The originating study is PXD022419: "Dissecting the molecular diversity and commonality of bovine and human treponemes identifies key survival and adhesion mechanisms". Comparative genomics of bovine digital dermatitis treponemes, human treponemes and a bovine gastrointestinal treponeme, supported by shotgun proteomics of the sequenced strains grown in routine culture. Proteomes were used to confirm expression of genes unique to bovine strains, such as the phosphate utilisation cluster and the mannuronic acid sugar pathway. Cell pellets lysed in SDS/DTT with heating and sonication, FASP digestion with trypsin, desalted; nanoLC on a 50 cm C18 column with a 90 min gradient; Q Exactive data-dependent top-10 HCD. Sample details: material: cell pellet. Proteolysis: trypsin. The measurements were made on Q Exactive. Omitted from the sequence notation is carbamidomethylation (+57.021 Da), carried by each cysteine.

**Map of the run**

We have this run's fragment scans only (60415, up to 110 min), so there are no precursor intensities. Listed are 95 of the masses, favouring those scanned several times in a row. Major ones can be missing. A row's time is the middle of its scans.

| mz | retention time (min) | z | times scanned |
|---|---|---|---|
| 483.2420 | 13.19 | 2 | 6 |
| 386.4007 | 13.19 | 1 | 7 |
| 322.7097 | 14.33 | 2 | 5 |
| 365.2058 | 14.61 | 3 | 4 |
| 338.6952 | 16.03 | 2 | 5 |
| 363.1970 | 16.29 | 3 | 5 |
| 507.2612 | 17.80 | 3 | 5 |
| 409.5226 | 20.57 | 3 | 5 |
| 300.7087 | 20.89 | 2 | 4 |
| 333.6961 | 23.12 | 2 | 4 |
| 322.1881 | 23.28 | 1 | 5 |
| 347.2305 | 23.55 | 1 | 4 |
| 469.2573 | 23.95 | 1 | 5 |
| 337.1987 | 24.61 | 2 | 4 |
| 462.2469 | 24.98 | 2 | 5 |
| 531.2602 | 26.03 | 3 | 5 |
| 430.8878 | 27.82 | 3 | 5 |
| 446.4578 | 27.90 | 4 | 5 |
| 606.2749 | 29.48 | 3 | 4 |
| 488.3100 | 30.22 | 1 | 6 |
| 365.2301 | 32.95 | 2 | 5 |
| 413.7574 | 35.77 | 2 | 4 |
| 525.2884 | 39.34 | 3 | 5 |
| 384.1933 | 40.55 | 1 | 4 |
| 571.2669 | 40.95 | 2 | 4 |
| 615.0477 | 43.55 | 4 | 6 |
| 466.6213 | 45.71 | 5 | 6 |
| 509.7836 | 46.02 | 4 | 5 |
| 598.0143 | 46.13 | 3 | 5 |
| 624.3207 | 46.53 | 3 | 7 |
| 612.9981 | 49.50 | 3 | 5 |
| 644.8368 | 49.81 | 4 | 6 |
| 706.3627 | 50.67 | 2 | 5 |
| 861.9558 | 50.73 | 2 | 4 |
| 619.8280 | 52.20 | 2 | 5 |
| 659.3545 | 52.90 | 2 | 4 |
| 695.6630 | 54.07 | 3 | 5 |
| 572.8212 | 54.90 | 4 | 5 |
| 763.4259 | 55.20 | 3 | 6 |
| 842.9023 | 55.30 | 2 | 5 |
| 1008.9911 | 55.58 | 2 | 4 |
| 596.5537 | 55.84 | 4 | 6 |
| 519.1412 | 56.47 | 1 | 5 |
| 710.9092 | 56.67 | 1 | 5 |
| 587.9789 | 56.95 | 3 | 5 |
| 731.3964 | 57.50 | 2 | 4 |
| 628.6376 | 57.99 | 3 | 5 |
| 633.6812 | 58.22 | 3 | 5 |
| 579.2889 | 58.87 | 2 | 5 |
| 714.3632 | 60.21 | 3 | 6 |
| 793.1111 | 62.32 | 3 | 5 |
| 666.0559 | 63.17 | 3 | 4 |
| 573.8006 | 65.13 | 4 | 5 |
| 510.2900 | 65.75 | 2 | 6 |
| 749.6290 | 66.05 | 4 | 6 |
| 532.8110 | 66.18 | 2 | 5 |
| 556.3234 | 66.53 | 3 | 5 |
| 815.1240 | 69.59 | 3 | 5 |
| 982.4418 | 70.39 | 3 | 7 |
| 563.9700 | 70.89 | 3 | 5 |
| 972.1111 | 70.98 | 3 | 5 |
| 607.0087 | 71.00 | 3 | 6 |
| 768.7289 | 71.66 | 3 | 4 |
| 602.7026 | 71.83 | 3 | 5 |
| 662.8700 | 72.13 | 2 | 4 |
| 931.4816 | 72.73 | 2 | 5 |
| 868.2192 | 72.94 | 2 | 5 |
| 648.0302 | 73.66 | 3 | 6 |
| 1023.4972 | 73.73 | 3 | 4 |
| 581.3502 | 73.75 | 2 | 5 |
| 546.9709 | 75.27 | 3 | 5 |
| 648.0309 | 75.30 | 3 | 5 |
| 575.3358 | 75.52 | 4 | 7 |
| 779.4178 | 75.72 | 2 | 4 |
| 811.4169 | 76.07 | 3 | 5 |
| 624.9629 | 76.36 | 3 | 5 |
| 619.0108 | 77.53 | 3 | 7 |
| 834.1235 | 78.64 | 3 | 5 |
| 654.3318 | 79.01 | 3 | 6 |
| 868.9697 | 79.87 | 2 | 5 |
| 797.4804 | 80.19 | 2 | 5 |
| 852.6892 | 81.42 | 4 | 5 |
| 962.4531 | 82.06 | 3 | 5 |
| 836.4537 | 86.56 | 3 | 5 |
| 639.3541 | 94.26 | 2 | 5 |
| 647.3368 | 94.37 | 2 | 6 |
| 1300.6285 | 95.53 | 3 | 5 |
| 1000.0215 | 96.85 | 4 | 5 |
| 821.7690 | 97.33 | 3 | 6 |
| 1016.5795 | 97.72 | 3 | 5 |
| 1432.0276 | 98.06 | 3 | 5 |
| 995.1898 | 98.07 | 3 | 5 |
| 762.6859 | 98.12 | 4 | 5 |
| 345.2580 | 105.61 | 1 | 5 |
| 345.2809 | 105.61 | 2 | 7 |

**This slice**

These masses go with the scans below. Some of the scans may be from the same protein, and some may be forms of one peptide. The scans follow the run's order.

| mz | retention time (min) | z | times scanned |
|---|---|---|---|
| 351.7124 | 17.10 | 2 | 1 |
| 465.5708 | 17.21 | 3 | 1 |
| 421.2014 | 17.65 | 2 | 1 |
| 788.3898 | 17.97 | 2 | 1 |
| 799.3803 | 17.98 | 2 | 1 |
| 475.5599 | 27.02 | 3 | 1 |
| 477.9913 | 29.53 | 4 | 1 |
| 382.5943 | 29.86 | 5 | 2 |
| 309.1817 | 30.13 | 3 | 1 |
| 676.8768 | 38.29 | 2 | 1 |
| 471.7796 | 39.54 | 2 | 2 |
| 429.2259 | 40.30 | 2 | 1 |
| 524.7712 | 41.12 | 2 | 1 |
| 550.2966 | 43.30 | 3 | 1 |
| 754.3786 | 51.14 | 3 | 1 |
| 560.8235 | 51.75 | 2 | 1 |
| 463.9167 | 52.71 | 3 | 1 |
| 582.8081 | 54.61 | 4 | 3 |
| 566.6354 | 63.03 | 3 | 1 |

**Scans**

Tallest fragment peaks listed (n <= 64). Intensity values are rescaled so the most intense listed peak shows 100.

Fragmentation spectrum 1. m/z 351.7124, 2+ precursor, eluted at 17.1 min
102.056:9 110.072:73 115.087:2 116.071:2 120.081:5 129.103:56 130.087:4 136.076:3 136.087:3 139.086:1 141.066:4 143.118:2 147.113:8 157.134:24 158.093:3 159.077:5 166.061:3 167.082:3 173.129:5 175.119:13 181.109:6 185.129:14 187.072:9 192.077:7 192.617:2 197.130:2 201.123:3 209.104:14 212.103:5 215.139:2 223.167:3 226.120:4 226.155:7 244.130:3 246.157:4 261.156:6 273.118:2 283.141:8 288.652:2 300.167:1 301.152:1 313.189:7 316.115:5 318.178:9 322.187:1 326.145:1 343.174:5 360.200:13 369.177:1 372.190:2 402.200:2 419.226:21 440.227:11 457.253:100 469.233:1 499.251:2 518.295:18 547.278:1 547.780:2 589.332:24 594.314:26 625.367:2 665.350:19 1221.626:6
First choice: IAVTGNK
ID confidence: near certain
Protein: Large ribosomal subunit protein uL13 (rplM, A0A0B7GQB7, Treponema phagedenis)
Fragment assignments:
y1-H2O 129.103
y1-NH3 130.087
y1 147.113
a2 157.134
b2 185.129
y2-NH3 244.130
y2 261.156
internal TGN 273.118
y3-H2O 300.167
y3-NH3 301.152
y3 318.178
internal VTGN 372.190
y4-NH3 402.200
y4 419.226
y5 518.295
y6 589.332
Probable second peptide in the scan: SPKGEEIAHPNAR (4+, m/z 352.19): y1 175.119, y2 246.157, b3 313.189, y3 360.200, y4 457.253, b5 499.251, y5 594.314, y6 665.350

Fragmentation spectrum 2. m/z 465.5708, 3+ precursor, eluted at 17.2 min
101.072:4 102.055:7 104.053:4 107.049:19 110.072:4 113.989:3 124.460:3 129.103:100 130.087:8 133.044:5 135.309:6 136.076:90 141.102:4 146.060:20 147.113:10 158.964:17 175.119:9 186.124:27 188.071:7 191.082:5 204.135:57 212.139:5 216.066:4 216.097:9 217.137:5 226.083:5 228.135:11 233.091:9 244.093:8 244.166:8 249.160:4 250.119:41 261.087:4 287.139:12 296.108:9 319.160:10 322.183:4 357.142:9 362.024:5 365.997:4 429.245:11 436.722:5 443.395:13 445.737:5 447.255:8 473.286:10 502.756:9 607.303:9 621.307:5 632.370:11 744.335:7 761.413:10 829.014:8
First choice: NYLNEEGKKDGK
ID confidence: near certain
Protein: type II site-specific deoxyribonuclease (FUT82_07565, A0AAE6IT91, Treponema phagedenis)
Fragment assignments:
Imm-E 102.055
y1-H2O 129.103
y1-NH3 130.087
Imm-Y 136.076
y1 147.113
y2-H2O 186.124
y2 204.135
internal NE-CO 216.097
internal NE-H2O 226.083
internal LN 228.135
internal NE 244.093
a2 250.119
b2-NH3 261.087
y3 319.160
y4-H2O 429.245
y8-H2O++ 436.722
y8++ 445.737
y4 447.255
y9++ 502.756
y6 632.370
y7 761.413

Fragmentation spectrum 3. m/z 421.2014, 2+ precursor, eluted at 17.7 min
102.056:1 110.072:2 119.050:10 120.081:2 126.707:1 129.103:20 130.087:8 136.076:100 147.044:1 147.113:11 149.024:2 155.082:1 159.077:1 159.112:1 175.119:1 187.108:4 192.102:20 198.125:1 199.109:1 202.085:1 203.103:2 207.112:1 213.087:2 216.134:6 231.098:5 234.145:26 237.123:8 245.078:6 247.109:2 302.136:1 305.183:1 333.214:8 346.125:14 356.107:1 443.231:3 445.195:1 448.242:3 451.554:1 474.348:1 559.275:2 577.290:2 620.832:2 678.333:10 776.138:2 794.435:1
First choice: YTEDVSK
ID confidence: near certain
Protein: PASTA domain protein (FUT82_08320, A0A0B7GVH5, Treponema phagedenis)
Fragment assignments:
Imm-E 102.056
y1-H2O 129.103
y1-NH3 130.087
Imm-Y 136.076
y1 147.113
internal VS-CO 159.112
internal VS 187.108
internal TE-CO 203.103
internal TE-H2O 213.087
y2-H2O 216.134
internal TE 231.098
y2 234.145
a2 237.123
internal ED 245.078
b2-H2O 247.109
internal DVS 302.136
y3 333.214
internal TED 346.125
internal TEDV 445.195
y4 448.242
y5-H2O 559.275
y5 577.290
y6 678.333

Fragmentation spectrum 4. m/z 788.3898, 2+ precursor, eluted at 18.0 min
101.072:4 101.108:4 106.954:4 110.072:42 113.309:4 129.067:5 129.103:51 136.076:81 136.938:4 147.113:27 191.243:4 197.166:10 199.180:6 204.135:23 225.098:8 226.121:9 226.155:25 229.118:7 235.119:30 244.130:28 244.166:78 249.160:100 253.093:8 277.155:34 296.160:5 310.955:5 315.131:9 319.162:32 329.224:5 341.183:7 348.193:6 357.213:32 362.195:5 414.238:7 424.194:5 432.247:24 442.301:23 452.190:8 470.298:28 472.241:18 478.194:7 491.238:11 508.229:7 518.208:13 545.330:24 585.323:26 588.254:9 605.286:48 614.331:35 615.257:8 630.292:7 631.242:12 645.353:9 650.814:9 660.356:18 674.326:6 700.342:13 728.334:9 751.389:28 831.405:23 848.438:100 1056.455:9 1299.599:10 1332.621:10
First choice: IYAGADHPHGAQNPK
ID confidence: near certain
Protein: Large ribosomal subunit protein uL13 (rplM, A0A0B7GQB7, Treponema phagedenis)
Fragment assignments:
Imm-Q 101.072
Imm-K 101.108
Imm-H 110.072
internal AG 129.067
y1-H2O 129.103
Imm-Y 136.076
y1 147.113
internal DH-CO 225.098
y2-H2O 226.155
internal HP 235.119
y2 244.166
a2 249.160
internal DH 253.093
b2 277.155
internal AGAD 315.131
y3-NH3 341.183
b3 348.193
internal PHGAQ 491.238
y6 614.331
a7 700.342
b7 728.334
y7 751.389
y8-NH3 831.405
y8 848.438
b13 1332.621

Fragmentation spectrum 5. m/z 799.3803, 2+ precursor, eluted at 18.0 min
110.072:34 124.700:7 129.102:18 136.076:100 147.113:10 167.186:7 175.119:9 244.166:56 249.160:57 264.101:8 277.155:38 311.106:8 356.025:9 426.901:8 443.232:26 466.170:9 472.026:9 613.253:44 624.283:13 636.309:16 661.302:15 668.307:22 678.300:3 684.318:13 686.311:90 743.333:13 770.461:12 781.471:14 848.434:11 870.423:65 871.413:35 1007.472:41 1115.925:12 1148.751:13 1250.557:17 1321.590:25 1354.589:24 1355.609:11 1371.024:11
First choice: IYAGADHPHGAQNPK plus a sodium ion in place of a proton (+21.982 Da), site not determined
ID confidence: toss-up
Protein: Large ribosomal subunit protein uL13 (rplM, A0A0B7GQB7, Treponema phagedenis), if the peptide is right
Fragment assignments:
Imm-H 110.072
y1-H2O 129.102
Imm-Y 136.076
y1 147.113
y2 244.166
a2 249.160
b2 277.155
b6 613.253
y13++ 661.302
y8 848.434
y12 1250.557
y13 1321.590
b13 1354.589

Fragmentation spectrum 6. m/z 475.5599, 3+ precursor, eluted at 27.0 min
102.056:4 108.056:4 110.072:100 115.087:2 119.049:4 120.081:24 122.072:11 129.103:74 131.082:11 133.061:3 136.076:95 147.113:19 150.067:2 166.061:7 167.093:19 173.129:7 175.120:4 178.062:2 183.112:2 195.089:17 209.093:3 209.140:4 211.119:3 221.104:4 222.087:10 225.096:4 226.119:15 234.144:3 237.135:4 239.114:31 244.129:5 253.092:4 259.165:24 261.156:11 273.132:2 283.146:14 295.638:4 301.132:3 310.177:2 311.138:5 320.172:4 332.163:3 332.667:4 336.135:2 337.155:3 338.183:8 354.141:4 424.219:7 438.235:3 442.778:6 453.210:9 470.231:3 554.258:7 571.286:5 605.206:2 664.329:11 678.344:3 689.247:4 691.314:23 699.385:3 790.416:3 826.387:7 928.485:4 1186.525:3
First choice: THVTDHYFYNK
ID confidence: near certain
Protein: type II site-specific deoxyribonuclease (FUT82_07565, A0AAE6IT91, Treponema phagedenis)
Fragment assignments:
Imm-H 110.072
Imm-F 120.081
y1-H2O 129.103
y2++ 131.082
Imm-Y 136.076
y1 147.113
internal HV-CO 209.140
a2 211.119
b2-H2O 221.104
internal HV 237.135
b2 239.114
y2-NH3 244.129
internal DH 253.092
y2 261.156
internal HY-CO 273.132
internal YF-CO 283.146
internal HY 301.132
internal YF 311.138
b3-H2O 320.172
b6-H2O++ 337.155
b3 338.183
internal TDH 354.141
y3 424.219
internal HVTD 453.210
b5 554.258
y4 571.286
b6 691.314

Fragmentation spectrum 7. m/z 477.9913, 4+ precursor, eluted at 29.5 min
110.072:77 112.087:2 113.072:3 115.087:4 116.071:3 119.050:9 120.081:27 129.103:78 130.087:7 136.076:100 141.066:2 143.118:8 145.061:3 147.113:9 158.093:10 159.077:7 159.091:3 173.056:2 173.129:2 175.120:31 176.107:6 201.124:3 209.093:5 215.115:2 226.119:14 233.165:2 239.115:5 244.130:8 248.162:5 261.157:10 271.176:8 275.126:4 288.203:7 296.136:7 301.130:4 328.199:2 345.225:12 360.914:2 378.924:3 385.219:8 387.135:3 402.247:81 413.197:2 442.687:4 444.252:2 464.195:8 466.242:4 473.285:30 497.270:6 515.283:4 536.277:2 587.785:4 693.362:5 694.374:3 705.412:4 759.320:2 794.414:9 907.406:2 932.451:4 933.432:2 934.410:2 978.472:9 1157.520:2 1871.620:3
First choice: ASDKIYYHHTGYAGGIR
ID confidence: near certain
Protein: Large ribosomal subunit protein uL13 (rplM, A0A0B7GQB7, Treponema phagedenis)
Fragment assignments:
Imm-H 110.072
Imm-R-NH3 112.087
Imm-Y 136.076
b2-H2O 141.066
y1-NH3 158.093
b2 159.077
y1 175.120
internal HT 239.115
internal DK 244.130
y2-NH3 271.176
internal HH 275.126
y2 288.203
internal HTG 296.136
internal YH 301.130
y3-NH3 328.199
y3 345.225
y4-NH3 385.219
y4 402.247
internal YYH 464.195
y9++ 466.242
y5 473.285
b5-H2O 497.270
b5 515.283
y7 693.362
y8 794.414
b8 978.472

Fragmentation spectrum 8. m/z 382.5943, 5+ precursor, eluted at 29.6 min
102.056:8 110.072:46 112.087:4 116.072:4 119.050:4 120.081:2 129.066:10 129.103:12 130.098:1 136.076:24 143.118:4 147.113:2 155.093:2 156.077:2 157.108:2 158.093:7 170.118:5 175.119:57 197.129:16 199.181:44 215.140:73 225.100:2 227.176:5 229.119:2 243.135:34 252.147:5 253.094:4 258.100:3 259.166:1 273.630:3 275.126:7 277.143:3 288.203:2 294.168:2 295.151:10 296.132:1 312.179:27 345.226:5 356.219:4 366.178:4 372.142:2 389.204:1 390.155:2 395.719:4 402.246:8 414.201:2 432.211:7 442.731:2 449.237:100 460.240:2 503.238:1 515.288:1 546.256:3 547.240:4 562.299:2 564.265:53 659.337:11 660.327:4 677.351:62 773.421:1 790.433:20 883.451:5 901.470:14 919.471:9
Same neutral mass as scan 7, in a different charge state and at about the same time. The peaks in common include that scan's b5, y1, y2, y3 and y4.
First choice: ASDKIYYHHTGYAGGIR
ID confidence: very likely
Protein: Large ribosomal subunit protein uL13 (rplM, A0A0B7GQB7, Treponema phagedenis)
Fragment assignments:
Imm-H 110.072
Imm-R-NH3 112.087
Imm-Y 136.076
y1-H2O 157.108
y1-NH3 158.093
y1 175.119
y2 288.203
y3 345.226
y8-NH3++ 389.204
y4 402.246
b13+++ 503.238
b5 515.288
b6-H2O 660.327
y16++ 919.471
Probable second peptide in the scan: IIEIIDHHR (3+, m/z 382.55): b2 227.176, y2 312.179, b3 356.219, y3 449.237, y4 564.265, y5 677.351, y6 790.433

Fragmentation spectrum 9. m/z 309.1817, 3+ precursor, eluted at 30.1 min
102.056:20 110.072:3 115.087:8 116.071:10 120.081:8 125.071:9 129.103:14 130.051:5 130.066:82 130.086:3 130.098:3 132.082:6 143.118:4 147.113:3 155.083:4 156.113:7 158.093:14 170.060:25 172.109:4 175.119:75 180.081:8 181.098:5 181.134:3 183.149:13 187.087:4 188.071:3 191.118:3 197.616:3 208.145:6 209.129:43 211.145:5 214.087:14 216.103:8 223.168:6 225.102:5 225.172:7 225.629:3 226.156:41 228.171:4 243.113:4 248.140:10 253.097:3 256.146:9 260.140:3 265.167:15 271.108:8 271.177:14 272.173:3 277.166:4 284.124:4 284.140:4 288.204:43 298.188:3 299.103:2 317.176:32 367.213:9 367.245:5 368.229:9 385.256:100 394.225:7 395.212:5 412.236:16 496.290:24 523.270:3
First choice: KPWEPLR
ID confidence: near certain
Protein: Large ribosomal subunit protein uL13 (rplM, A0A0B7GQB7, Treponema phagedenis)
Fragment assignments:
Imm-E 102.056
y1-NH3 158.093
y1 175.119
internal PL-CO 183.149
b3-H2O++ 197.616
b2-H2O 208.145
b2-NH3 209.129
internal PL 211.145
b2 226.156
internal PW-CO 256.146
y2-NH3 271.177
internal PW 284.140
y2 288.204
y3-H2O 367.245
y3-NH3 368.229
y3 385.256
b3-H2O 394.225
b3-NH3 395.212
b3 412.236
y4-H2O 496.290
b4-H2O 523.270

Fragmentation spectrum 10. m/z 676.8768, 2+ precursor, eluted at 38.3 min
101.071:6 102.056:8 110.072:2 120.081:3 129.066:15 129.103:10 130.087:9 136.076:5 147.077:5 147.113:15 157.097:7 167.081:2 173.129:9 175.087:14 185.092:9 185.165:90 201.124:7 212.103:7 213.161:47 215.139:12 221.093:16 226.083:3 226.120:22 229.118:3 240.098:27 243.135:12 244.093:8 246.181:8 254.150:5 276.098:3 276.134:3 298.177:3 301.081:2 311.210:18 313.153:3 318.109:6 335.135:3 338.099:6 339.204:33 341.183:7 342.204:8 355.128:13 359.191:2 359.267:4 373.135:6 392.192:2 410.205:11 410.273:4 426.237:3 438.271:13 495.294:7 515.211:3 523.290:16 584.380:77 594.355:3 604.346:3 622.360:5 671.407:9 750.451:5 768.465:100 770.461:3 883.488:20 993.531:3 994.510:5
First choice: VLEQDPSPGAIVK
ID confidence: near certain
Protein: PASTA domain protein (FUT82_08320, A0A0B7GVH5, Treponema phagedenis)
Fragment assignments:
Imm-Q 101.071
Imm-E 102.056
internal GA 129.066
y1-H2O 129.103
y1-NH3 130.087
y1 147.113
internal PS-CO 157.097
internal PS-H2O 167.081
internal PS 185.092
a2 185.165
b2 213.161
internal LE-CO 215.139
internal PGA 226.120
internal LE 243.135
internal QD 244.093
y2 246.181
internal SPGA 313.153
internal PGAI 339.204
b3 342.204
internal EQD-H2O 355.128
y3 359.267
internal EQD 373.135
internal PSPGA 410.205
internal PGAIV 438.271
internal PSPGAI 523.290
y6 584.380
y7 671.407
y8-H2O 750.451
y8 768.465
y9 883.488
y10-H2O 993.531
y10-NH3 994.510

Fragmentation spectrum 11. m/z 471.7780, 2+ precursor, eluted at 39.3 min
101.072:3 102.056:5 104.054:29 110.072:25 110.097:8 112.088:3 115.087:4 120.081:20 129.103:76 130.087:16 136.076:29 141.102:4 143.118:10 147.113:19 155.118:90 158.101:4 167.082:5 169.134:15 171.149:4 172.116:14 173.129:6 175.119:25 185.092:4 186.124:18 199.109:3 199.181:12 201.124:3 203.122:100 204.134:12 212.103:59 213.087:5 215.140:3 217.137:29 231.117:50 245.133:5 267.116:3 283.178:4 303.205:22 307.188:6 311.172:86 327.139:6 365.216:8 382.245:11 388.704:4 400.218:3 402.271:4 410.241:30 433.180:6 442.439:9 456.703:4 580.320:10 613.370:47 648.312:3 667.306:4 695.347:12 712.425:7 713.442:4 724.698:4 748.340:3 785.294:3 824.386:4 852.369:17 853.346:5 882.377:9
First choice: VMVPNVVGK
ID confidence: near certain
Protein: PASTA domain protein (FUT82_08320, A0A0B7GVH5, Treponema phagedenis)
Fragment assignments:
Imm-M 104.054
y1-H2O 129.103
y1-NH3 130.087
y1 147.113
y2-H2O 186.124
a2 203.122
y2 204.134
b2 231.117
y3 303.205
y6++ 307.188
internal VPN 311.172
y4 402.271
internal VPNV 410.241
y6 613.370
y7 712.425

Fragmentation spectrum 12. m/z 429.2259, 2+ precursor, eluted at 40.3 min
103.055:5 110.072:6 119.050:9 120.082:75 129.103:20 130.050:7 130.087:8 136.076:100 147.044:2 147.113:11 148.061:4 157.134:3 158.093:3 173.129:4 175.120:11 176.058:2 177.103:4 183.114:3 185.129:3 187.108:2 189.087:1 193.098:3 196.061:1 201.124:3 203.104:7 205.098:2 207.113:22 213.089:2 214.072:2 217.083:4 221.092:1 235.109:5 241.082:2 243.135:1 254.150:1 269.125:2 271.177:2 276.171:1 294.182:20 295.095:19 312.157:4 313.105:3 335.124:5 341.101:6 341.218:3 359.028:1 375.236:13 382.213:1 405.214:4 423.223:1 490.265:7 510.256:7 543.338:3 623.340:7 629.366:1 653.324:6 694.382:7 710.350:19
First choice: YALSEFK
ID confidence: near certain
Protein: Cysteine desulfurase (csd, A0A0B7GYR1, Treponema phagedenis)
Fragment assignments:
Imm-F 120.082
y1-H2O 129.103
y1-NH3 130.087
Imm-Y 136.076
y1 147.113
internal AL-CO 157.134
internal LS-CO 173.129
internal LS-H2O 183.114
internal AL 185.129
internal SE-CO 189.087
internal LS 201.124
a2 207.113
internal SE 217.083
b2 235.109
y2-H2O 276.171
y2 294.182
y3-H2O 405.214
y3 423.223
y4 510.256
y5 623.340
y6 694.382
Probable second peptide in the scan: FGYDSLR (2+, m/z 429.21): y1 175.120, b2 205.098, y3 375.236, y4 490.265, y5 653.324, y6 710.350

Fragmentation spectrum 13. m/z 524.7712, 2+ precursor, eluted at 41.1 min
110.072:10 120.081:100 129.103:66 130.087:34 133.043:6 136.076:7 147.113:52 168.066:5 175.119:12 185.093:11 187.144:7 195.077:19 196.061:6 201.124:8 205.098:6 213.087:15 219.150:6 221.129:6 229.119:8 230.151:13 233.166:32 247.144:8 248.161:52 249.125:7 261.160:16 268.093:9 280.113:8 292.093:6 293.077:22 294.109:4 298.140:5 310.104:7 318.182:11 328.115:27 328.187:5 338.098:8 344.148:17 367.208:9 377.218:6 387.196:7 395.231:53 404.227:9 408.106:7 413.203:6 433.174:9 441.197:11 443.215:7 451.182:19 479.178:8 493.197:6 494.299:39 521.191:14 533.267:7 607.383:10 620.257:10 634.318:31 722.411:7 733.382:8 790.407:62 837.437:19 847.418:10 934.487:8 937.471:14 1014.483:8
First choice: NPDDIVFTK
ID confidence: near certain
Protein: Cysteine desulfurase (csd, A0A0B7GYR1, Treponema phagedenis)
Fragment assignments:
Imm-F 120.081
y1-H2O 129.103
y1-NH3 130.087
y1 147.113
b2-NH3 195.077
y2-H2O 230.151
y2 248.161
b3-NH3 310.104
internal PDD 328.115
internal DIV 328.187
internal DDI 344.148
y3-H2O 377.218
y3 395.231
internal PDDI 441.197
internal DDIV 443.215
y4 494.299
y5 607.383
y6 722.411
y7 837.437
y8 934.487

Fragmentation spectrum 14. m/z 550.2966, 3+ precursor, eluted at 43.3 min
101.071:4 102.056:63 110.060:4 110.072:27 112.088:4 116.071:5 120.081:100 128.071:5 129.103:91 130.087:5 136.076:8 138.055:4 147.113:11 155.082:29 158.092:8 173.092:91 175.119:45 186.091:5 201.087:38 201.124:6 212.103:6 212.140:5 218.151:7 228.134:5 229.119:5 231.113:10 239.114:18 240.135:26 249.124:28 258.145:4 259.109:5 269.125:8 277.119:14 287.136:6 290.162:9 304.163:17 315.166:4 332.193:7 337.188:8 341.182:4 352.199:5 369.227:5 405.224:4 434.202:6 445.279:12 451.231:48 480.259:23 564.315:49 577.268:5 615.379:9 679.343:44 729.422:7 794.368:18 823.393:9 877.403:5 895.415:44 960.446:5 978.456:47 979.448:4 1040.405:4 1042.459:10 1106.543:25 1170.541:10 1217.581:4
First choice: HTLQIDDPNGIINAK
ID confidence: very likely
Protein: type II site-specific deoxyribonuclease (FUT82_07565, A0AAE6IT91, Treponema phagedenis)
Fragment assignments:
Imm-Q 101.071
Imm-H 110.072
y1-H2O 129.103
y1-NH3 130.087
y1 147.113
y2-NH3 201.124
y2 218.151
b2 239.114
y3-NH3 315.166
y3 332.193
b3 352.199
y8-NH3++ 405.224
y4 445.279
b4 480.259
y6 615.379
y7 729.422
b7 823.393

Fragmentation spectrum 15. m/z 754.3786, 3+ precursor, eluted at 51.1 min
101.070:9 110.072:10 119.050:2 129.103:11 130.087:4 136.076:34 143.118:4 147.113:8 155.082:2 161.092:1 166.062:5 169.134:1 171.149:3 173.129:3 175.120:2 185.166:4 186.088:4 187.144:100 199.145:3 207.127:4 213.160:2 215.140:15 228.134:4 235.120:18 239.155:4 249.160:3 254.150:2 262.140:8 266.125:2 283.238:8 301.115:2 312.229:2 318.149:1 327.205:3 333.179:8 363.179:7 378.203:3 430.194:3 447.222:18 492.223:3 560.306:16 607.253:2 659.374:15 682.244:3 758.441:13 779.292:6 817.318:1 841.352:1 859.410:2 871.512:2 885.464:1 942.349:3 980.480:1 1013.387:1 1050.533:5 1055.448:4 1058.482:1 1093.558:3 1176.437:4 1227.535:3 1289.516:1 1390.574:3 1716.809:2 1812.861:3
First choice: TIYAPHQEN(+0.98)GDYIVVINADK
ID confidence: very likely
Protein: Large ribosomal subunit protein uL13 (rplM, A0A0B7GQB7, Treponema phagedenis)
Fragment assignments:
Imm-Q 101.070
Imm-H 110.072
y1-H2O 129.103
y1-NH3 130.087
Imm-Y 136.076
y1 147.113
internal VV-CO 171.149
internal IV-CO 185.166
internal NA 186.088
a2 187.144
internal VV 199.145
internal PH-CO 207.127
internal IV 213.160
b2 215.140
internal IN 228.134
internal PH 235.120
y2 262.140
internal HQ 266.125
internal NAD 301.115
internal IVV 312.229
internal VIN 327.205
y3 333.179
internal PHQ 363.179
b3 378.203
y4-NH3 430.194
y4 447.222
internal PHQE 492.223
y5 560.306
internal PHQEN(+0.98) 607.253
y6 659.374
y7 758.441
b11 1227.535
y16 1812.861

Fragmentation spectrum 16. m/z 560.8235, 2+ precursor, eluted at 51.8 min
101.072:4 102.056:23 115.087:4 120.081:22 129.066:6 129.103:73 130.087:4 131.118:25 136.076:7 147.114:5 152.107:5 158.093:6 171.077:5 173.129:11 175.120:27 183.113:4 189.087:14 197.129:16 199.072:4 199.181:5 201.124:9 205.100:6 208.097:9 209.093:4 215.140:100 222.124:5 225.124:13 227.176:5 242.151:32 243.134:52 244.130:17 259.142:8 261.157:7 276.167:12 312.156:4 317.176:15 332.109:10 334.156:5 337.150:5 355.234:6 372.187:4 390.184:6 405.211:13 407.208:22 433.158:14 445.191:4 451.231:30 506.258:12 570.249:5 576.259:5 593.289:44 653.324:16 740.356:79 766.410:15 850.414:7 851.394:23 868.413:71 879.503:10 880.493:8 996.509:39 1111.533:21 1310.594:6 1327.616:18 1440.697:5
First choice: LQLLFTSGNK
ID confidence: near certain
Protein: PASTA domain protein (FUT82_08320, A0A0B7GVH5, Treponema phagedenis)
Fragment assignments:
Imm-Q 101.072
Imm-F 120.081
y1-H2O 129.103
y1-NH3 130.087
y1 147.114
b2-NH3 225.124
b2 242.151
y2-NH3 244.130
y2 261.157
b3 355.234
y4 405.211
y5 506.258
y6 653.324
y7 766.410
y8 879.503

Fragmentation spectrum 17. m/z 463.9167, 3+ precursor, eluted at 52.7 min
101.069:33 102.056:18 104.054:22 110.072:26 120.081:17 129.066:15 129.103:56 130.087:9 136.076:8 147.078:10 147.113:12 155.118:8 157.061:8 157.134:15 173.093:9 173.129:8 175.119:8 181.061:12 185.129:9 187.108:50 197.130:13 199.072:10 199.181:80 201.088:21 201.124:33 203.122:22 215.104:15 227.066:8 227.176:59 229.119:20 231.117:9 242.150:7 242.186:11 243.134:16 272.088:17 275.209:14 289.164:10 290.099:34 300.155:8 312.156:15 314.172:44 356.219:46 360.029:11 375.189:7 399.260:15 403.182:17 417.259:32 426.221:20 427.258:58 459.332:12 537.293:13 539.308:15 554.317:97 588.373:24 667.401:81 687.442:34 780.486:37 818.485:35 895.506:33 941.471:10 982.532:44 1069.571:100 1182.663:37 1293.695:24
First choice: EDIDVMVEALKK
ID confidence: very likely
Protein: Cysteine desulfurase (csd, A0A0B7GYR1, Treponema phagedenis)
Fragment assignments:
a1 102.056
Imm-M 104.054
y1-H2O 129.103
y1-NH3 130.087
y1 147.113
b2-H2O 227.066
y2 275.209
y4 459.332
y5 588.373
y6 687.442
y7 818.485
Probable second peptide in the scan: IIEAIQLSSDILHNRK (4+, m/z 463.27): b2 227.176, b3 356.219, y3 417.259, b4 427.258, y4 554.317, y5 667.401, y6 780.486, y10 1182.663

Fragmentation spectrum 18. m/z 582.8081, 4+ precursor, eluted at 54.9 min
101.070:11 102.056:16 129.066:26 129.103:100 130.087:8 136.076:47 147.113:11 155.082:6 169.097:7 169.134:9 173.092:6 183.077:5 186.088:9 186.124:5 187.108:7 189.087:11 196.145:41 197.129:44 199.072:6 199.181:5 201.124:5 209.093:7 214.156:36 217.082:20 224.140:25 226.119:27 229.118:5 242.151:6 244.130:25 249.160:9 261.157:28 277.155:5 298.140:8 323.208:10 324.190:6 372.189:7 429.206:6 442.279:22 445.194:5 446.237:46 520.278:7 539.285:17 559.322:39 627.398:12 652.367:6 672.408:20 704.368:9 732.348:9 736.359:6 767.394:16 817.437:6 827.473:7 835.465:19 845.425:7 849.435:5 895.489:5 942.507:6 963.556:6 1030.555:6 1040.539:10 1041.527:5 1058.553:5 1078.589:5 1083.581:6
First choice: EAEVPREWYIIDAEGKPLGR
ID confidence: very likely
Protein: Large ribosomal subunit protein uL13 (rplM, A0A0B7GQB7, Treponema phagedenis)
Fragment assignments:
a1 102.056
Imm-Y 136.076
a2 173.092
b2-H2O 183.077
b4 429.206
y4 442.279
y6 627.398
y8 827.473
y9 942.507
b18-NH3++ 1040.539

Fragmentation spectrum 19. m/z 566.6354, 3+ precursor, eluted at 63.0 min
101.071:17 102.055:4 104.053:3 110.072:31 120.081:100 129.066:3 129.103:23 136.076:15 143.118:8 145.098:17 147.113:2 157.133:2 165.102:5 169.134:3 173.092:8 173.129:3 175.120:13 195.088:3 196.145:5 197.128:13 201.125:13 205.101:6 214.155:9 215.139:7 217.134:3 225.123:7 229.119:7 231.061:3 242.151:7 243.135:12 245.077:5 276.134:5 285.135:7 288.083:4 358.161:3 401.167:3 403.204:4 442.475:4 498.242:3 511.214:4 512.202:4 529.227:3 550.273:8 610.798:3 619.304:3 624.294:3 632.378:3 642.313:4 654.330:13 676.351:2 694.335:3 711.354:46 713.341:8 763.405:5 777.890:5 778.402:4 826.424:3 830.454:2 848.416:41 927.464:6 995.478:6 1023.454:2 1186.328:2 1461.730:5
First choice: TALDEIKTLYFGNRG
ID confidence: very likely
Protein: type II site-specific deoxyribonuclease (FUT82_07565, A0AAE6IT91, Treponema phagedenis)
Fragment assignments:
Imm-E 102.055
Imm-F 120.081
Imm-Y 136.076
a2 145.098
b2 173.092
internal LDE 358.161
y4 403.204
y5 550.273
y6 713.341
y13++ 763.405
y7 826.424
y8 927.464
Probable second peptide in the scan: QLDDGLFQLELFHGPTGSHR (4+, m/z 567.54): y1 175.120, b2 242.151, b5 529.227, b6 642.313, y6 654.330, y7 711.354, y8 848.416, y9 995.478

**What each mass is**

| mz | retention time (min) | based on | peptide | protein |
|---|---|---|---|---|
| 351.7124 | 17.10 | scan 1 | IAVTGNK | rplM |
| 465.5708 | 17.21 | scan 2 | NYLNEEGKKDGK | type II site-specific deoxyribonuclease (A0AAE6IT91) |
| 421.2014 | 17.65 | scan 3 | YTEDVSK | PASTA domain protein (A0A0B7GVH5) |
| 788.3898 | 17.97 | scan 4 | IYAGADHPHGAQNPK | rplM |
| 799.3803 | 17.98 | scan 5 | IYAGADHPHGAQNPK with a sodium ion in place of a proton (+21.982 Da); the site is not settled (only a guess) | rplM, if the peptide is right |
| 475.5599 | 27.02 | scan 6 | THVTDHYFYNK | type II site-specific deoxyribonuclease (A0AAE6IT91) |
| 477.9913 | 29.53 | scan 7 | ASDKIYYHHTGYAGGIR | rplM |
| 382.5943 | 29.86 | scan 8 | ASDKIYYHHTGYAGGIR | rplM |
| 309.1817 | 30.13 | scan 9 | KPWEPLR | rplM |
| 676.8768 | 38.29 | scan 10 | VLEQDPSPGAIVK | PASTA domain protein (A0A0B7GVH5) |
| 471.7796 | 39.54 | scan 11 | VMVPNVVGK | PASTA domain protein (A0A0B7GVH5) |
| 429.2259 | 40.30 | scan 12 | YALSEFK | csd |
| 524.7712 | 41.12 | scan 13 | NPDDIVFTK | csd |
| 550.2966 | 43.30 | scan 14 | HTLQIDDPNGIINAK | type II site-specific deoxyribonuclease (A0AAE6IT91) |
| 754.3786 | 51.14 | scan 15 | TIYAPHQEN(+0.98)GDYIVVINADK | rplM |
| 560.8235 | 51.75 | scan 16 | LQLLFTSGNK | PASTA domain protein (A0A0B7GVH5) |
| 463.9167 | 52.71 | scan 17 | EDIDVMVEALKK | csd |
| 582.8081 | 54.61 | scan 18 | EAEVPREWYIIDAEGKPLGR | rplM |
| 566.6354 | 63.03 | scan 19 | TALDEIKTLYFGNRG | type II site-specific deoxyribonuclease (A0AAE6IT91) |

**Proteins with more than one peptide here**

- Scans 1, 4, 7, 8, 9, 15 and 18: 6 peptides of Large ribosomal subunit protein uL13 (rplM, A0A0B7GQB7, Treponema phagedenis). These scans cover residues 8-27, 42-85, 96-102 and 124-138 of its 142 residues. Scan 5 may belong here too.
- Scans 2, 6, 14 and 19: 4 peptides of type II site-specific deoxyribonuclease (FUT82_07565, A0AAE6IT91, Treponema phagedenis). These scans cover residues 44-58, 154-164, 201-212 and 277-291 of its 291 residues.
- Scans 3, 10, 11 and 16: 4 peptides of PASTA domain protein (FUT82_08320, A0A0B7GVH5, Treponema phagedenis). These scans cover residues 46-54, 76-82, 86-98 and 131-140 of its 331 residues.
- Scans 12, 13 and 17: 3 peptides of Cysteine desulfurase (csd, A0A0B7GYR1, Treponema phagedenis). These scans cover residues 75-83, 302-308 and 381-392 of its 399 residues.